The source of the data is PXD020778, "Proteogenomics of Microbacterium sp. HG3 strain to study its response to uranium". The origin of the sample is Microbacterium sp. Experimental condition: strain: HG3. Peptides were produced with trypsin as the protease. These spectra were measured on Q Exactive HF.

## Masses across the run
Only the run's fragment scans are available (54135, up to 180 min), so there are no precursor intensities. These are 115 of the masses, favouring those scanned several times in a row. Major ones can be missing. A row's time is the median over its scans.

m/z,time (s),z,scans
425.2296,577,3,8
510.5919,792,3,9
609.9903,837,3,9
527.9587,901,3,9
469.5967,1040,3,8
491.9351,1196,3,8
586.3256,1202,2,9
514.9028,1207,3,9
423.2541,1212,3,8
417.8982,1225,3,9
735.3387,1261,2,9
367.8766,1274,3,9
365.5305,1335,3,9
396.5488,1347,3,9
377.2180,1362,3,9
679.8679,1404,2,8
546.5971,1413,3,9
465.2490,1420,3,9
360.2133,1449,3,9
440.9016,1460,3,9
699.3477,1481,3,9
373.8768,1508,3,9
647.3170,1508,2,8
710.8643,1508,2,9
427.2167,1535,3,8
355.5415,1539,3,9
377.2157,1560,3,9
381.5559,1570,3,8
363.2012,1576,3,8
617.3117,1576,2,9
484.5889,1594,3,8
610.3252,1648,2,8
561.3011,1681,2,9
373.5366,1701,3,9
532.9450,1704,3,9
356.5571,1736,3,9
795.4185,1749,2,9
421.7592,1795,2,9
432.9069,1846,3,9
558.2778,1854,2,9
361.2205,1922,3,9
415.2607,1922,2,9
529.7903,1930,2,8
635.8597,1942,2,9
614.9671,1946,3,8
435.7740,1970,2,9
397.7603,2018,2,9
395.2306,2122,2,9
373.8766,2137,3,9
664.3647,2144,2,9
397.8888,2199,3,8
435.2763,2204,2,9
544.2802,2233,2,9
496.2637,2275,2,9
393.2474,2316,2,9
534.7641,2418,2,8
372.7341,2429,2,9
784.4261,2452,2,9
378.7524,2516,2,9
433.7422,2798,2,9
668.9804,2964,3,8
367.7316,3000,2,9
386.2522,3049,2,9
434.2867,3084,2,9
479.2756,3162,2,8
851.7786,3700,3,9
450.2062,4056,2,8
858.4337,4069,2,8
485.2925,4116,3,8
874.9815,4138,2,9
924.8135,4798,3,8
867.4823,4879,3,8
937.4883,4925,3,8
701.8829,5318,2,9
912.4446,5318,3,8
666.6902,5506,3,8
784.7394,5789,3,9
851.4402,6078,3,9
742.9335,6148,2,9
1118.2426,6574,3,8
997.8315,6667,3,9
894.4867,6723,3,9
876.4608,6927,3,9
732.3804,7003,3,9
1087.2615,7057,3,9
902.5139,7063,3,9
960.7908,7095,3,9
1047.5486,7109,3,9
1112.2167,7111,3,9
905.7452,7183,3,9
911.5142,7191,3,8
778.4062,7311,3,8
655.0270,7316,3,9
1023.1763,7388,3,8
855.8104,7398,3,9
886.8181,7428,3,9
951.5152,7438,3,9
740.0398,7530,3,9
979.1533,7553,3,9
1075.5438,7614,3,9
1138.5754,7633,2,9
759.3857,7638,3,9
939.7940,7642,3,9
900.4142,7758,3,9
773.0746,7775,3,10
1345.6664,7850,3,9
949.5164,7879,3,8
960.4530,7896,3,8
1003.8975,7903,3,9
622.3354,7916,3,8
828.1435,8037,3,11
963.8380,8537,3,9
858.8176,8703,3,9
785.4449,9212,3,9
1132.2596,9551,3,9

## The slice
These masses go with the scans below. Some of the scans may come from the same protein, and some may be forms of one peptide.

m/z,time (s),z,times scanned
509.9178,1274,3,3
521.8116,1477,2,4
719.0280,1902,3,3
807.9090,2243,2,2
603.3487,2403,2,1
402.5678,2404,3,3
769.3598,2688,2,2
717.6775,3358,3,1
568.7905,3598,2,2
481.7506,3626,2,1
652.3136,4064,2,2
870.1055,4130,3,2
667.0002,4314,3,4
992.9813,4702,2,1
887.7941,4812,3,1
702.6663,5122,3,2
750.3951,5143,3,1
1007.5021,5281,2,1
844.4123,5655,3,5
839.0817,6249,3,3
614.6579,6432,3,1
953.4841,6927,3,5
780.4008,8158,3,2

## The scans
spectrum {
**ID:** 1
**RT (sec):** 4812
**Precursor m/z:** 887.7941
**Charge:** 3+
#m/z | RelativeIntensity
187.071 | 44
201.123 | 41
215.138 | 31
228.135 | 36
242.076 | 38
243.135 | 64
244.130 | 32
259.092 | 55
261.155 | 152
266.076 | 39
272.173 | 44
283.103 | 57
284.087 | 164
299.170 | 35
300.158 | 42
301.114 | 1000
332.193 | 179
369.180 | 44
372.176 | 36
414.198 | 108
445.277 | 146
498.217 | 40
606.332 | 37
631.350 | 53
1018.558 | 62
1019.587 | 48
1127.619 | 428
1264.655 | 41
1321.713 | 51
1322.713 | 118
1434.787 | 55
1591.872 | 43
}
Candidate: NGEIEETGVAAGVLGHPATGVAWLANK (confidence 0.90)
Protein: Fumarylacetoacetate hydrolase family protein (NMQ05_05650, A0ACD4B9J6, Microbacterium maritypicum)
Peak assignments: b3 = 301.11, y11 = 1127.62, y3 = 332.19, b3-17 = 284.09, y2 = 261.16, y4 = 445.28, b4 = 414.20, internal EI = 243.14, b3-18 = 283.10, internal EE = 259.09, y14 = 1434.79, y5 = 631.35, internal GE = 187.07, internal EIE = 372.18, internal GVA = 228.14, internal LAN = 299.17, y2-17 = 244.13, internal EI-28 = 215.14

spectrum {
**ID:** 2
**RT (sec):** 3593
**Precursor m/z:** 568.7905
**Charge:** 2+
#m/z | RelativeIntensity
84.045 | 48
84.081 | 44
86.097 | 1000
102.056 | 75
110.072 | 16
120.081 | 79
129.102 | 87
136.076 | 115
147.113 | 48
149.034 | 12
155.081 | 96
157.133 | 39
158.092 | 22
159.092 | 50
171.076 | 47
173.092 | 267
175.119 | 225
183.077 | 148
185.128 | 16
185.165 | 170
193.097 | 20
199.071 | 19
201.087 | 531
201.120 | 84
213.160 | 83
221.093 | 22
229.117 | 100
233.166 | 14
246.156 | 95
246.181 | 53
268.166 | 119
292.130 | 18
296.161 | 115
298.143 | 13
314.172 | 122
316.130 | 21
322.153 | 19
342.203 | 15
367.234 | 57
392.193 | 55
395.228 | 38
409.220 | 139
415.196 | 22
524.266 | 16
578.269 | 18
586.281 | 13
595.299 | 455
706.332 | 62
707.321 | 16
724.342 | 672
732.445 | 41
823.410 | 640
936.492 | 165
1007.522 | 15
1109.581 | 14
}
Candidate: EAIVEWYAR (confidence 0.99)
Peak assignments: imm(L/I) = 86.10, y5 = 724.34, y6 = 823.41, b2 = 201.09, y4 = 595.30, a2 = 173.09, y1 = 175.12, internal IV-28 = 185.17, y7 = 936.49, b2-18 = 183.08, y3 = 409.22, b3 = 314.17, b3-18 = 296.16, imm(Y) = 136.08, internal VE = 229.12, y2 = 246.16, internal IV = 213.16, a1 = 102.06, y5-18 = 706.33, y3-17 = 392.19, imm(W) = 159.09, imm(E-18) = 84.05, internal AI-28 = 157.13, b4-18 = 395.23, internal VEW = 415.20, y1-17 = 158.09, internal EW = 316.13, y4-17 = 578.27, internal AI = 185.13, y5-17 = 707.32, y8 = 1007.52, internal IVE = 342.20

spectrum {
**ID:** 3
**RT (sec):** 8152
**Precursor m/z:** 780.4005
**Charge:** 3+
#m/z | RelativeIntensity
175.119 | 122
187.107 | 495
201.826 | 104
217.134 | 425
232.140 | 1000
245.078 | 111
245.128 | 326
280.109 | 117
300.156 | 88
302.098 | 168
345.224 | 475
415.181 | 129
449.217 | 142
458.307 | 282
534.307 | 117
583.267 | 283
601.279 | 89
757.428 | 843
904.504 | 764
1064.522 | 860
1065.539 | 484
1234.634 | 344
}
Candidate: SVLDEGLPFFGIC[Carbamidomethyl]FGNQLLGR (confidence 0.98)
Peak assignments: y2 = 232.14, y9 = 1064.52, y7 = 757.43, y8 = 904.50, b2 = 187.11, y3 = 345.22, internal PF-28 = 217.13, y11 = 1234.63, internal PF = 245.13, b6-18 = 583.27, y4 = 458.31, internal DEG = 302.10, internal PFFG = 449.22, internal LDEG = 415.18, y1 = 175.12, internal DE = 245.08, b6 = 601.28, internal EGL = 300.16

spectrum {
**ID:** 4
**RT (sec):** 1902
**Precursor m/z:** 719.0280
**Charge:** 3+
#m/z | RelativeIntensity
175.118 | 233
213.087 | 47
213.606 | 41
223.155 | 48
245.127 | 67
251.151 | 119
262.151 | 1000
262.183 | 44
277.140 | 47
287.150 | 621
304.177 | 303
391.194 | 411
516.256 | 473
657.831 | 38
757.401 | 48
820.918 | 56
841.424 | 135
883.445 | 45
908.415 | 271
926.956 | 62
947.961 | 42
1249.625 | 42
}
Candidate: FRPDVPELHRPYAADESR (confidence 0.90)
Protein: L-glyceraldehyde 3-phosphate reductase (mgrA, A0AAJ5SLN0, Microbacterium maritypicum)
Peak assignments: y2 = 262.15, b2-17 = 287.15, b4 = 516.26, y3 = 391.19, b2 = 304.18, y8 = 908.42, y1 = 175.12, b7 = 841.42, internal LH = 251.15, y2-17 = 245.13, internal LH-28 = 223.16, internal PD = 213.09, y11(2+) = 657.83

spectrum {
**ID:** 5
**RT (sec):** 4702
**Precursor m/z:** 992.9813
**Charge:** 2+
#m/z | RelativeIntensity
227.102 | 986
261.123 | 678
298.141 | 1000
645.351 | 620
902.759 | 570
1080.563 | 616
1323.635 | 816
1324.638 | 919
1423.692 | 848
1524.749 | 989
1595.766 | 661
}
Candidate: YPEATVEDSYAIQGVWR isolated at M+1 (confidence 0.40); else YPEATVEDSYAIQ[Deamidated]GVWR (confidence 0.20); else another sequence or form (confidence 0.40)
A deamidated peptide is hard to tell from a heavier isotope of the unmodified one.
Protein: Fumarylacetoacetate hydrolase family protein (NMQ05_05650, A0ACD4B9J6, Microbacterium maritypicum), if the peptide is right
Peak assignments under the best match: internal PEA = 298.14, y11+i = 1324.64, y11 = 1323.64, b2 = 261.12, y5 = 645.35

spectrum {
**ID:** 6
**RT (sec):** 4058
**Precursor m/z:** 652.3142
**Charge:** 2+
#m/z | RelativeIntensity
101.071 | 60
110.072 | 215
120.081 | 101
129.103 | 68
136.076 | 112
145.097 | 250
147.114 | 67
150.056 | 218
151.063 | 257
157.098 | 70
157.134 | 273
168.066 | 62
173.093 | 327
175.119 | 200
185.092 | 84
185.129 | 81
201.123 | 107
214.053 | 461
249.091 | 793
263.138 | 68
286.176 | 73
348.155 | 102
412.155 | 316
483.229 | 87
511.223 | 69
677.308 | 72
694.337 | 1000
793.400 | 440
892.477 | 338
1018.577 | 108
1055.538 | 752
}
Candidate: TM[Oxidation]YVVPFSMGR (confidence 0.99)
Protein: Phosphoenolpyruvate carboxykinase [GTP] (pckG, A0AAJ5SK89, Microbacterium maritypicum)
Peak assignments: y6 = 694.34, b2 = 249.09, y9 = 1055.54, y7 = 793.40, y8 = 892.48, b3 = 412.16, y1 = 175.12, imm(Y) = 136.08, b3-64 = 348.16, imm(F) = 120.08, a4 = 483.23, b2-64 = 185.09, y6-17 = 677.31, b4 = 511.22, internal YV = 263.14

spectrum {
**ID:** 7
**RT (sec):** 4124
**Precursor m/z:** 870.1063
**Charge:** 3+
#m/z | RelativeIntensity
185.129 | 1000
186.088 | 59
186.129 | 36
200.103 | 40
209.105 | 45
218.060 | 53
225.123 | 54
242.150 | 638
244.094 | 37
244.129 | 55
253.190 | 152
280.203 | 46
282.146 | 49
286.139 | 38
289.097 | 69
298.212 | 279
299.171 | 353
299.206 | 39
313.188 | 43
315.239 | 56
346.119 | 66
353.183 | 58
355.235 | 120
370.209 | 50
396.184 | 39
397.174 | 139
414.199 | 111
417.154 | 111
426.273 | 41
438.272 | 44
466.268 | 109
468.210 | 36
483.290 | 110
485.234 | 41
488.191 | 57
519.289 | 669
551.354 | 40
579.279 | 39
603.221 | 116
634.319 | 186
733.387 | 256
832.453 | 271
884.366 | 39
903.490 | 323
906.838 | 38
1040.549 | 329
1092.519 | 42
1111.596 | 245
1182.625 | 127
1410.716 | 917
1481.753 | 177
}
Candidate: AILQGLDAGC[Carbamidomethyl]QAPMAAHAVVDGSSIR (confidence 0.99)
Peak assignments: b2 = 185.13, y14 = 1410.72, y5 = 519.29, internal LQ = 242.15, internal LQG = 299.17, y10 = 1040.55, y9 = 903.49, b3 = 298.21, y8 = 832.45, y7 = 733.39, y11 = 1111.60, y6 = 634.32, y15 = 1481.75, y12 = 1182.63, internal ILQ = 355.24, internal AGC[Carbamidomethyl]Q = 417.15, internal QGLD = 414.20, b5 = 483.29, b5-17 = 466.27, internal C[Carbamidomethyl]Q = 289.10, internal GC[Carbamidomethyl]Q = 346.12, internal QG = 186.09, internal GC[Carbamidomethyl] = 218.06, b3-18 = 280.20, internal AH = 209.11, b4 = 426.27, internal QA = 200.10, internal GLD = 286.14, internal DAG = 244.09

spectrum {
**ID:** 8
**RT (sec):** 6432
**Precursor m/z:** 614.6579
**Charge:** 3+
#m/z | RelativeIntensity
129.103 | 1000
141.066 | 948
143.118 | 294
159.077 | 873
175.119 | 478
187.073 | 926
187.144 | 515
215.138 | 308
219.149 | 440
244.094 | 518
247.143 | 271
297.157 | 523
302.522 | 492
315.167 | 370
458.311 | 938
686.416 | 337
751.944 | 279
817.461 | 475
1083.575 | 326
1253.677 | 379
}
Candidate: ADGVFVGLEHMIDIGIR (confidence 0.99)
Peak assignments: y4 = 458.31, b2 = 187.07, a2 = 159.08, b3 = 244.09, y1 = 175.12, y7 = 817.46, internal VF-28 = 219.15, y11 = 1253.68, y6 = 686.42, y9 = 1083.58, internal VF = 247.14

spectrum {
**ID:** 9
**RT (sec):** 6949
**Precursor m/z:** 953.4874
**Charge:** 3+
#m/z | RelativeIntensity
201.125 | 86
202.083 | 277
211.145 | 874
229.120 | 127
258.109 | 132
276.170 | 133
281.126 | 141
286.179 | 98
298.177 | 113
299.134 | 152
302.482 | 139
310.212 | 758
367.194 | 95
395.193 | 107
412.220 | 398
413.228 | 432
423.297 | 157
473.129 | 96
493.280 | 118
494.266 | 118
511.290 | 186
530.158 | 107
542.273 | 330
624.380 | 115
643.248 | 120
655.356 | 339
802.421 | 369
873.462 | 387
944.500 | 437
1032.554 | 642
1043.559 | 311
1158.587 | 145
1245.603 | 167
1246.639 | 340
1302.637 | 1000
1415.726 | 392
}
Candidate: NSPLVIGLGEGENYLGSDVAAFIEHTR (confidence 0.99)
Peak assignments: y12 = 1302.64, internal PL = 211.15, internal PLV = 310.21, y8 = 944.50, y3 = 413.23, b4 = 412.22, y13 = 1415.73, y7 = 873.46, y6 = 802.42, y5 = 655.36, y4 = 542.27, y9 = 1043.56, b2 = 202.08, b5 = 511.29, y11 = 1245.60, internal PLVI = 423.30, b3 = 299.13, y10 = 1158.59, b3-18 = 281.13, y2 = 276.17, b5-18 = 493.28, b5-17 = 494.27, b6 = 624.38, internal SPL = 298.18, b4-17 = 395.19

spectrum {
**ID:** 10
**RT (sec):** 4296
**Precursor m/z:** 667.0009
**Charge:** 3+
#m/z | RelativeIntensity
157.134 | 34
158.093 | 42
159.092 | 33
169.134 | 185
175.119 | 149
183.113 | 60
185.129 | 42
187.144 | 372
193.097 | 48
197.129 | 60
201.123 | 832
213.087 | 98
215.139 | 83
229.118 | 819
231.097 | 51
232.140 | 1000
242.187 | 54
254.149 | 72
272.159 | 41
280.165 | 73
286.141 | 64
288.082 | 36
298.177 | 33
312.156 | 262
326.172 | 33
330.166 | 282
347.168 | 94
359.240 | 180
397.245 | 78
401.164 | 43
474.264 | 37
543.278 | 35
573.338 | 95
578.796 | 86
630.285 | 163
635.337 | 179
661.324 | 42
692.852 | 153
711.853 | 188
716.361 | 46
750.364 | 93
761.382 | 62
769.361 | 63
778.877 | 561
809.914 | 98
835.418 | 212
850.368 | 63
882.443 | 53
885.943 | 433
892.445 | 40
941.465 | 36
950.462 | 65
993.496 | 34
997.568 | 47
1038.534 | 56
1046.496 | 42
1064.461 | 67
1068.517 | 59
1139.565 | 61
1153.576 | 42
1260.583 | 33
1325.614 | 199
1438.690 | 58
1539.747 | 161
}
Candidate: VETLGDDIAWIRPGEDGR (confidence 0.99)
Protein: Phosphoenolpyruvate carboxykinase [GTP] (pckG, A0AAJ5SK89, Microbacterium maritypicum)
Peak assignments: y2 = 232.14, a2 = 201.12, b2 = 229.12, y14(2+) = 778.88, y16(2+) = 885.94, internal TL-28 = 187.14, b3 = 330.17, b3-18 = 312.16, y15(2+) = 835.42, y11(2+) = 635.34, y6 = 630.29, y12(2+) = 692.85, y1 = 175.12, internal ET-18 = 213.09, y3 = 347.17, y13(2+) = 750.36, y10(2+) = 578.80, internal TL = 215.14, internal TLG-18 = 254.15, y17(2+) = 950.46, internal LGD = 286.14, y7-17 = 769.36, y10-17 = 1139.57, internal TL-18 = 197.13, y9-17 = 1068.52, y8-17 = 882.44, internal ET = 231.10, internal LGDD = 401.16, internal IA = 185.13, parent-17(3+) = 661.32, y1-17 = 158.09, internal TLG = 272.16, internal GDD = 288.08, y17-18(2+) = 941.47, y9(2+) = 543.28, internal IA-28 = 157.13, imm(W) = 159.09

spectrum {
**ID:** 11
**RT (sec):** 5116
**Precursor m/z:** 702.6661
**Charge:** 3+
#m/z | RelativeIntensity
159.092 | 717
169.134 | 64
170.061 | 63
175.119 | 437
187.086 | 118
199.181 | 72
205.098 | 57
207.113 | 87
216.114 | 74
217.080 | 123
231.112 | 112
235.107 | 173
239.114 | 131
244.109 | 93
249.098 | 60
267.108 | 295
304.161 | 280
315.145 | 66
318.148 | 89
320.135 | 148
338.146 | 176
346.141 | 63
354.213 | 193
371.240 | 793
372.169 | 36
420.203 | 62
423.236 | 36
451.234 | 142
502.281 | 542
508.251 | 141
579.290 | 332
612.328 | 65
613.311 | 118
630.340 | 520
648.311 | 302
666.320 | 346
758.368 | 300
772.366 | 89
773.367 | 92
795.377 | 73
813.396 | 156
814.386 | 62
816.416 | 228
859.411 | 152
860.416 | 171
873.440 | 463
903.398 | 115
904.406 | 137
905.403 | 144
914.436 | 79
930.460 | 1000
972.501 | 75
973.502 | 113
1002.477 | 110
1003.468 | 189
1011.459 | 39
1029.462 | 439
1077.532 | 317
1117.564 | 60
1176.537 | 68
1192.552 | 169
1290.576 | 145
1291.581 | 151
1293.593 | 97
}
Candidate: HEALGASFTDFGGWQMPVR (confidence 0.99)
Protein: Glycine cleavage system protein T (NMQ05_11875, A0ACD4B2Q3, Microbacterium maritypicum)
Peak assignments: y8 = 930.46, y3 = 371.24, imm(W) = 159.09, y4 = 502.28, y5 = 630.34, y7 = 873.44, b10 = 1029.46, y1 = 175.12, b7 = 666.32, b6 = 579.29, y9 = 1077.53, b7-18 = 648.31, b2 = 267.11, y6 = 816.42, y3-17 = 354.21, b3 = 338.15, internal SF = 235.11, y10 = 1192.55, b8 = 813.40, b13+i = 1291.58, b3-18 = 320.14, b13 = 1290.58, b4 = 451.23, b5 = 508.25, a2 = 239.11, internal TD = 217.08, y5-17 = 613.31, y11 = 1293.59, internal GW = 244.11, internal SF-28 = 207.11, b9 = 914.44, internal GW-28 = 216.11, b8-18 = 795.38, b11 = 1176.54, internal WQ = 315.15, b2-18 = 249.10, internal FG = 205.10, b10-18 = 1011.46, a4 = 423.24, internal GWQ = 372.17

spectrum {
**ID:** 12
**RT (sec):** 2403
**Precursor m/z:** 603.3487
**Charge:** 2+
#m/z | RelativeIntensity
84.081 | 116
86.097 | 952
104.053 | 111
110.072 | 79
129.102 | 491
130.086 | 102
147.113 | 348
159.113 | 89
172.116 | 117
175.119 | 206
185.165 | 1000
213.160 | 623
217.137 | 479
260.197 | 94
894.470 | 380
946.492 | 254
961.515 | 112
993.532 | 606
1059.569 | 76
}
Candidate: LVVFSRDELK (confidence 0.90)
Peak assignments: a2 = 185.17, imm(L/I) = 86.10, b2 = 213.16, y8 = 993.53, y1-18 = 129.10, y7 = 894.47, y1 = 147.11, b8 = 946.49, imm(K-17) = 84.08, y1-17 = 130.09, y2 = 260.20, b9 = 1059.57

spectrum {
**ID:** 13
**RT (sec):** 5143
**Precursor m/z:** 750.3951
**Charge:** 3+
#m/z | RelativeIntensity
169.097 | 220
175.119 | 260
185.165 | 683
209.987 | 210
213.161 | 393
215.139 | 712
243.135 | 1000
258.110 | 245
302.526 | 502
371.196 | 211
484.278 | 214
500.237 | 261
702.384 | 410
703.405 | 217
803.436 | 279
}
Candidate: LEAGEIILAGSFTRPM[Oxidation]WVSR (confidence 0.60); else another sequence or form (confidence 0.40)
Protein: Fumarylacetoacetate hydrolase family protein (NMQ05_05650, A0ACD4B9J6, Microbacterium maritypicum), if the peptide is right
Peak assignments: b2 = 243.14, a2 = 215.14, b5 = 500.24, y1 = 175.12, internal EAG = 258.11, b4 = 371.20

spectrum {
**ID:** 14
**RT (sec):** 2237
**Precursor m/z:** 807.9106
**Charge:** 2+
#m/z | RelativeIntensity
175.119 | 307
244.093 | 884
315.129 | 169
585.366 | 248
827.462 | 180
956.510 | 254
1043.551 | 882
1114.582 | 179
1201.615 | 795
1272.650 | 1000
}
Candidate: GADVASASEQNPVTLR (confidence 0.99)
Peak assignments: y12 = 1272.65, b3 = 244.09, y9 = 1043.55, y11 = 1201.62, y1 = 175.12, y8 = 956.51, y5 = 585.37, y7 = 827.46, y10 = 1114.58

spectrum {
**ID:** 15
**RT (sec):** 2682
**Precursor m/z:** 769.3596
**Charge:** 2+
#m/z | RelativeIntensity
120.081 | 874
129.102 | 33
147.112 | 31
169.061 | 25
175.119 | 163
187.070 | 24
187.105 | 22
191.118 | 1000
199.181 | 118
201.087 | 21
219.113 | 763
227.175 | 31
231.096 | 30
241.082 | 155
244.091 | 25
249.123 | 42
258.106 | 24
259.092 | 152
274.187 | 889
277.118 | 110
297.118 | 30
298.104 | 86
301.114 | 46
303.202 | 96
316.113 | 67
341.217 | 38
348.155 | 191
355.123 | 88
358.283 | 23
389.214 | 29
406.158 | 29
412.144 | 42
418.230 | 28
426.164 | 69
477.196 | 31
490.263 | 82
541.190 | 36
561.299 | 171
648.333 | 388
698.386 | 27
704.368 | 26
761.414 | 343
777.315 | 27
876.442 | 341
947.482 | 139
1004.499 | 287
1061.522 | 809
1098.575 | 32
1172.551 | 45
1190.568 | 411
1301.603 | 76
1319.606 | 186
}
Candidate: AFEEGGADLSATDVR (confidence 0.99)
Peak assignments: a2 = 191.12, y2 = 274.19, imm(F) = 120.08, y11 = 1061.52, b2 = 219.11, y12 = 1190.57, y6 = 648.33, y7 = 761.41, y8 = 876.44, y10 = 1004.50, b3 = 348.16, y13 = 1319.61, y5 = 561.30, y1 = 175.12, internal EE-18 = 241.08, internal EE = 259.09, y9 = 947.48, internal FE = 277.12, internal EEG-18 = 298.10, y4 = 490.26, y13-18 = 1301.60, internal EEG = 316.11, internal GGAD = 301.11, y12-18 = 1172.55, internal FE-28 = 249.12, b4 = 477.20, internal EE-28 = 231.10, internal FEE = 406.16, y3 = 389.21, internal EG-18 = 169.06, internal EGG = 244.09, internal EG = 187.07

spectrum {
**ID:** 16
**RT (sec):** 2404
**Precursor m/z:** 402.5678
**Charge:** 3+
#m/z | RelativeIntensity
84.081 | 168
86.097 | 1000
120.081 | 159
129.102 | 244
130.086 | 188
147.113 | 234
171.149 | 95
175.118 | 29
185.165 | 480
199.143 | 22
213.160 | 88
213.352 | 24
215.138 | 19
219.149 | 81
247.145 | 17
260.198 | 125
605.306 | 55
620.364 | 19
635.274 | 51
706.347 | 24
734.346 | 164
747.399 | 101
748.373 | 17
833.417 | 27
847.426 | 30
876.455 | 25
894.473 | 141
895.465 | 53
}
The same neutral mass as scan 12, in a different charge state and at about the same time. Shared peaks include scan 12's b2, y1, y2 and y7.
Candidate: LVVFSRDELK (confidence 0.99)
Peak assignments: imm(L/I) = 86.10, a2 = 185.17, y1-18 = 129.10, y1 = 147.11, y1-17 = 130.09, imm(K-17) = 84.08, imm(F) = 120.08, y7 = 894.47, y2 = 260.20, y6 = 747.40, internal VV-28 = 171.15, b2 = 213.16, internal VF-28 = 219.15, y7-18 = 876.46, internal VV = 199.14, internal VF = 247.15

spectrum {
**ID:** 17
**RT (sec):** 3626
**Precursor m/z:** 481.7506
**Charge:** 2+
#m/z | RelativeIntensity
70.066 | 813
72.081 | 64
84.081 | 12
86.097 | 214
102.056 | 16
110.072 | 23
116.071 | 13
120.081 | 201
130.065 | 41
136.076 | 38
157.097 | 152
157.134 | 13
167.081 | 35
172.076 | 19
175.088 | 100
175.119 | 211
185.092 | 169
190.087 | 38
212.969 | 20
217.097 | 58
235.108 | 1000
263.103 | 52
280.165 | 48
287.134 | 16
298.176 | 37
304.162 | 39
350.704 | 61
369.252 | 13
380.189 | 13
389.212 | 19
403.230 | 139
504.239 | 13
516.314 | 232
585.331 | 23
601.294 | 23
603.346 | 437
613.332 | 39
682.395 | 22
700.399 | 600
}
Candidate: DFPSLVER (confidence 0.99)
Protein: Glycine cleavage system protein T (NMQ05_11875, A0ACD4B2Q3, Microbacterium maritypicum)
Peak assignments: a2 = 235.11, imm(P) = 70.07, y6 = 700.40, y5 = 603.35, y4 = 516.31, imm(L/I) = 86.10, y1 = 175.12, imm(F) = 120.08, internal PS = 185.09, internal PS-28 = 157.10, y3 = 403.23, imm(V) = 72.08, y6(2+) = 350.70, b2 = 263.10, internal PSL-18 = 280.17, y2 = 304.16, internal PSL = 298.18, internal PS-18 = 167.08, y5-18 = 585.33, y6-18 = 682.40, y2-17 = 287.13, imm(E) = 102.06

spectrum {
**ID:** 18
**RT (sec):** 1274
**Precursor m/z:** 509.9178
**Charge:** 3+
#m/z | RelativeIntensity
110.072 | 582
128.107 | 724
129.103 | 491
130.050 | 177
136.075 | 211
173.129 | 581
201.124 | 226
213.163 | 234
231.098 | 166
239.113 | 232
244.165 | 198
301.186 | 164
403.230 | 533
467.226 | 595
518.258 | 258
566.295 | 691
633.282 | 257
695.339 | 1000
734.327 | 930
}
Candidate: HTIDVEVTDDAGQK (confidence 0.90)
Peak assignments: b6 = 695.34, y7 = 734.33, b5 = 566.30, b4 = 467.23, imm(H) = 110.07, internal VT-28 = 173.13, y4 = 403.23, y1-18 = 129.10, y5 = 518.26, y6 = 633.28, b2 = 239.11, internal VT = 201.12

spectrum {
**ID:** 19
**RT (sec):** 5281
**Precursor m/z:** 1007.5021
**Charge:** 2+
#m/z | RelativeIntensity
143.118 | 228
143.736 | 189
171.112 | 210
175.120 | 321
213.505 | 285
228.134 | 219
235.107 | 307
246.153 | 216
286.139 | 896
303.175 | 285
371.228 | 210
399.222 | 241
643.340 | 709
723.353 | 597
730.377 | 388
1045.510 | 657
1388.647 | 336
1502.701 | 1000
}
Candidate: AVDLLNDDLTDVSPEEIR (confidence 0.99)
Protein: Protein GrpE (grpE_1, A0A4Y4B639, Microbacterium maritypicum)
Peak assignments: y13 = 1502.70, b3 = 286.14, y5 = 643.34, y9 = 1045.51, b7-18 = 723.35, y6 = 730.38, y12 = 1388.65, y1 = 175.12, b4 = 399.22, a2 = 143.12, internal LN = 228.13, b2 = 171.11, a4 = 371.23

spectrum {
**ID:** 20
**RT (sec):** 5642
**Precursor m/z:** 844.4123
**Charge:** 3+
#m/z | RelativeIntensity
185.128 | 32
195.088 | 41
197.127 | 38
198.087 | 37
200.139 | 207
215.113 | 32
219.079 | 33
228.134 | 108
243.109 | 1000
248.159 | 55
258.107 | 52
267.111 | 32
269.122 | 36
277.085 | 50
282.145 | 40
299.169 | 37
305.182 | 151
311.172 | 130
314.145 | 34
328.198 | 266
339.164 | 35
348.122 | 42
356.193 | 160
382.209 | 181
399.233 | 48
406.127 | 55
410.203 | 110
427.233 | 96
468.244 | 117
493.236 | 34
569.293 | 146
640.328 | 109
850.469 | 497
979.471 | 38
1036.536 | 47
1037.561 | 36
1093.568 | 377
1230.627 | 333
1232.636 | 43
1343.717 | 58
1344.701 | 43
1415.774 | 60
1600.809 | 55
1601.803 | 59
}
Candidate: GANLAM[Oxidation]EEVDAAIHGWPLATYGTK (confidence 0.99)
Peak assignments: b3 = 243.11, y8 = 850.47, y10 = 1093.57, y11 = 1230.63, a4 = 328.20, internal NL-28 = 200.14, b4 = 356.19, y3 = 305.18, y5 = 569.29, y4 = 468.24, b5-17 = 410.20, y6 = 640.33, internal NL = 228.13, b5 = 427.23, y15+i = 1601.80, y12 = 1343.72, internal M[Oxidation]EE = 406.13, y15 = 1600.81, y2 = 248.16, internal DAA = 258.11, internal M[Oxidation]E = 277.09, a5 = 399.23, y9 = 1036.54, internal AM[Oxidation]E = 348.12, internal HG = 195.09, internal ANL = 299.17, b4-17 = 339.16, internal AM[Oxidation] = 219.08, internal LA = 185.13, a3 = 215.11

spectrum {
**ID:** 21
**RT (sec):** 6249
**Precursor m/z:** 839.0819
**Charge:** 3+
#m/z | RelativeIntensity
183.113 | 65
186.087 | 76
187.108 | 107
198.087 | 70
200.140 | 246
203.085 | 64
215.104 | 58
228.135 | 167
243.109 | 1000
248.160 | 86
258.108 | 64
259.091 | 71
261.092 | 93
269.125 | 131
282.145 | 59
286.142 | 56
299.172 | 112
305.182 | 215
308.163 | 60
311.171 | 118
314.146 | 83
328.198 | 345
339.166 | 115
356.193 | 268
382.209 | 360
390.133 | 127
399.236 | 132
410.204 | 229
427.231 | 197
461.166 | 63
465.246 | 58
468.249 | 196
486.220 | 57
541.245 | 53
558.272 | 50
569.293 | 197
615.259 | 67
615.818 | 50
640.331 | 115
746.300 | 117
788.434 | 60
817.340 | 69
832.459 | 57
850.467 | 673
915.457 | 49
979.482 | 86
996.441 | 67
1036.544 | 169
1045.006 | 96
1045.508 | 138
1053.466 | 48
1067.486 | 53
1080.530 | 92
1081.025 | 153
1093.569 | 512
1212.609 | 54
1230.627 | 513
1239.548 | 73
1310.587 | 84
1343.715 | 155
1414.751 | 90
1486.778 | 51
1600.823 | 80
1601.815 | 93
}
Compared with scan 20, this peptide measures about 15.99 Da lighter. Recurring here: that scan's y5, y6, y8, y9, y10, y11, y12 and y15.
Candidate: GANLAMEEVDAAIHGWPLATYGTK (confidence 0.99)
Peak assignments: b3 = 243.11, y8 = 850.47, y11 = 1230.63, y10 = 1093.57, a4 = 328.20, b4 = 356.19, internal NL-28 = 200.14, b5-17 = 410.20, y3 = 305.18, y5 = 569.29, b5 = 427.23, y4 = 468.25, y9 = 1036.54, internal NL = 228.14, y12 = 1343.72, y20(2+)+i = 1081.03, y19(2+)+i = 1045.51, a5 = 399.24, internal MEE = 390.13, y6 = 640.33, b4-17 = 339.17, internal ANL = 299.17, internal VD-28 = 187.11, y19(2+) = 1045.01, internal ME = 261.09, y15+i = 1601.82, y20(2+) = 1080.53, y13 = 1414.75, y18(2+) = 979.48, y2 = 248.16, y15 = 1600.82, internal AN = 186.09, internal EE = 259.09, internal DAA = 258.11, internal AM = 203.09, internal VD = 215.10, y8-18 = 832.46, internal VDA = 286.14, y11-18 = 1212.61, b6-17 = 541.25, y11(2+) = 615.82, b6 = 558.27

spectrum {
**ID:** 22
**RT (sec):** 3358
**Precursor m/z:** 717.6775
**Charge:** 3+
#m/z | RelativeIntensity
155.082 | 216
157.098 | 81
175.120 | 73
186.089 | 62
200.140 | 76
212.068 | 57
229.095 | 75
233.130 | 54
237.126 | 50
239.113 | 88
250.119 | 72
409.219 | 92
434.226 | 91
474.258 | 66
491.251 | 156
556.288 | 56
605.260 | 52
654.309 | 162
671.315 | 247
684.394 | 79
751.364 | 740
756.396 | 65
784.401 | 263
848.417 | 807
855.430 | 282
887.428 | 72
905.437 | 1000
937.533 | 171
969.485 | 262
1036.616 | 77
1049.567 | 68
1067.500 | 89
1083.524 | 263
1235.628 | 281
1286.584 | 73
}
Candidate: GITHFDLANNYGPPYGSAEK (confidence 0.99)
Protein: L-glyceraldehyde 3-phosphate reductase (mgrA, A0AAJ5SLN0, Microbacterium maritypicum)
Peak assignments: y9 = 905.44, y8 = 848.42, y7 = 751.36, b8 = 855.43, b7 = 784.40, b10 = 1083.52, b9 = 969.49, b6 = 671.32, internal GP = 155.08, y6 = 654.31, y5 = 491.25, b4 = 409.22, y4 = 434.23, internal TH = 239.11, internal NN = 229.10, b12-17 = 1286.58, y9-18 = 887.43, internal AN = 186.09, b5 = 556.29, internal PYGSAE = 605.26

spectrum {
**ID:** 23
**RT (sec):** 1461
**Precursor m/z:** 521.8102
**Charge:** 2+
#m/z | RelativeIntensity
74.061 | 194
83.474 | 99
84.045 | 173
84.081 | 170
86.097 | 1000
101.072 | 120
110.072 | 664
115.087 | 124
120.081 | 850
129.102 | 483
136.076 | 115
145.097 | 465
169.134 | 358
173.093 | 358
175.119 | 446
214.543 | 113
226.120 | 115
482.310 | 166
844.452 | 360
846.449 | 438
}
Candidate: unknown

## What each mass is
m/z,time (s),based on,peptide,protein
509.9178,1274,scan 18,HTIDVEVTDDAGQK,-
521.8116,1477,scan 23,unassigned,-
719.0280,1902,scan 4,FRPDVPELHRPYAADESR,mgrA
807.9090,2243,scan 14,GADVASASEQNPVTLR,-
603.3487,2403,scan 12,LVVFSRDELK,-
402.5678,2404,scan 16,LVVFSRDELK,-
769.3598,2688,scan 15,AFEEGGADLSATDVR,-
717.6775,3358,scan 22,GITHFDLANNYGPPYGSAEK,mgrA
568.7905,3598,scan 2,EAIVEWYAR,-
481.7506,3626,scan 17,DFPSLVER,Glycine cleavage system protein T (A0ACD4B2Q3)
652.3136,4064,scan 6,TM[Oxidation]YVVPFSMGR,pckG
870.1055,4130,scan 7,AILQGLDAGC[Carbamidomethyl]QAPMAAHAVVDGSSIR,-
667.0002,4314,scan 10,VETLGDDIAWIRPGEDGR,pckG
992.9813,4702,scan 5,YPEATVEDSYAIQGVWR isolated at M+1 (only a guess),"Fumarylacetoacetate hydrolase family protein (A0ACD4B9J6), if the peptide is right"
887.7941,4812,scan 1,NGEIEETGVAAGVLGHPATGVAWLANK,Fumarylacetoacetate hydrolase family protein (A0ACD4B9J6)
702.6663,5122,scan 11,HEALGASFTDFGGWQMPVR,Glycine cleavage system protein T (A0ACD4B2Q3)
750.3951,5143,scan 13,LEAGEIILAGSFTRPM[Oxidation]WVSR (uncertain),"Fumarylacetoacetate hydrolase family protein (A0ACD4B9J6), if the peptide is right"
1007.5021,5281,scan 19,AVDLLNDDLTDVSPEEIR,Protein GrpE (A0A4Y4B639)
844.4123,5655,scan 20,GANLAM[Oxidation]EEVDAAIHGWPLATYGTK,-
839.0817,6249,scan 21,GANLAMEEVDAAIHGWPLATYGTK,-
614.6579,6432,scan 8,ADGVFVGLEHMIDIGIR,-
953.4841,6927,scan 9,NSPLVIGLGEGENYLGSDVAAFIEHTR,-
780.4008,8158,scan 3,SVLDEGLPFFGIC[Carbamidomethyl]FGNQLLGR,-

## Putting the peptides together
- Scans 4 and 22: 2 peptides of L-glyceraldehyde 3-phosphate reductase (mgrA, A0AAJ5SLN0, Microbacterium maritypicum). These scans cover residues 7-24 and 71-90 of its 355 residues.
- Scans 6 and 10: 2 peptides of Phosphoenolpyruvate carboxykinase [GTP] (pckG, A0AAJ5SK89, Microbacterium maritypicum). These scans cover residues 139-149 and 305-322 of its 620 residues.
- Scans 11 and 17: 2 peptides of Glycine cleavage system protein T (NMQ05_11875, A0ACD4B2Q3, Microbacterium maritypicum). These scans cover residues 13-31 and 132-139 of its 400 residues.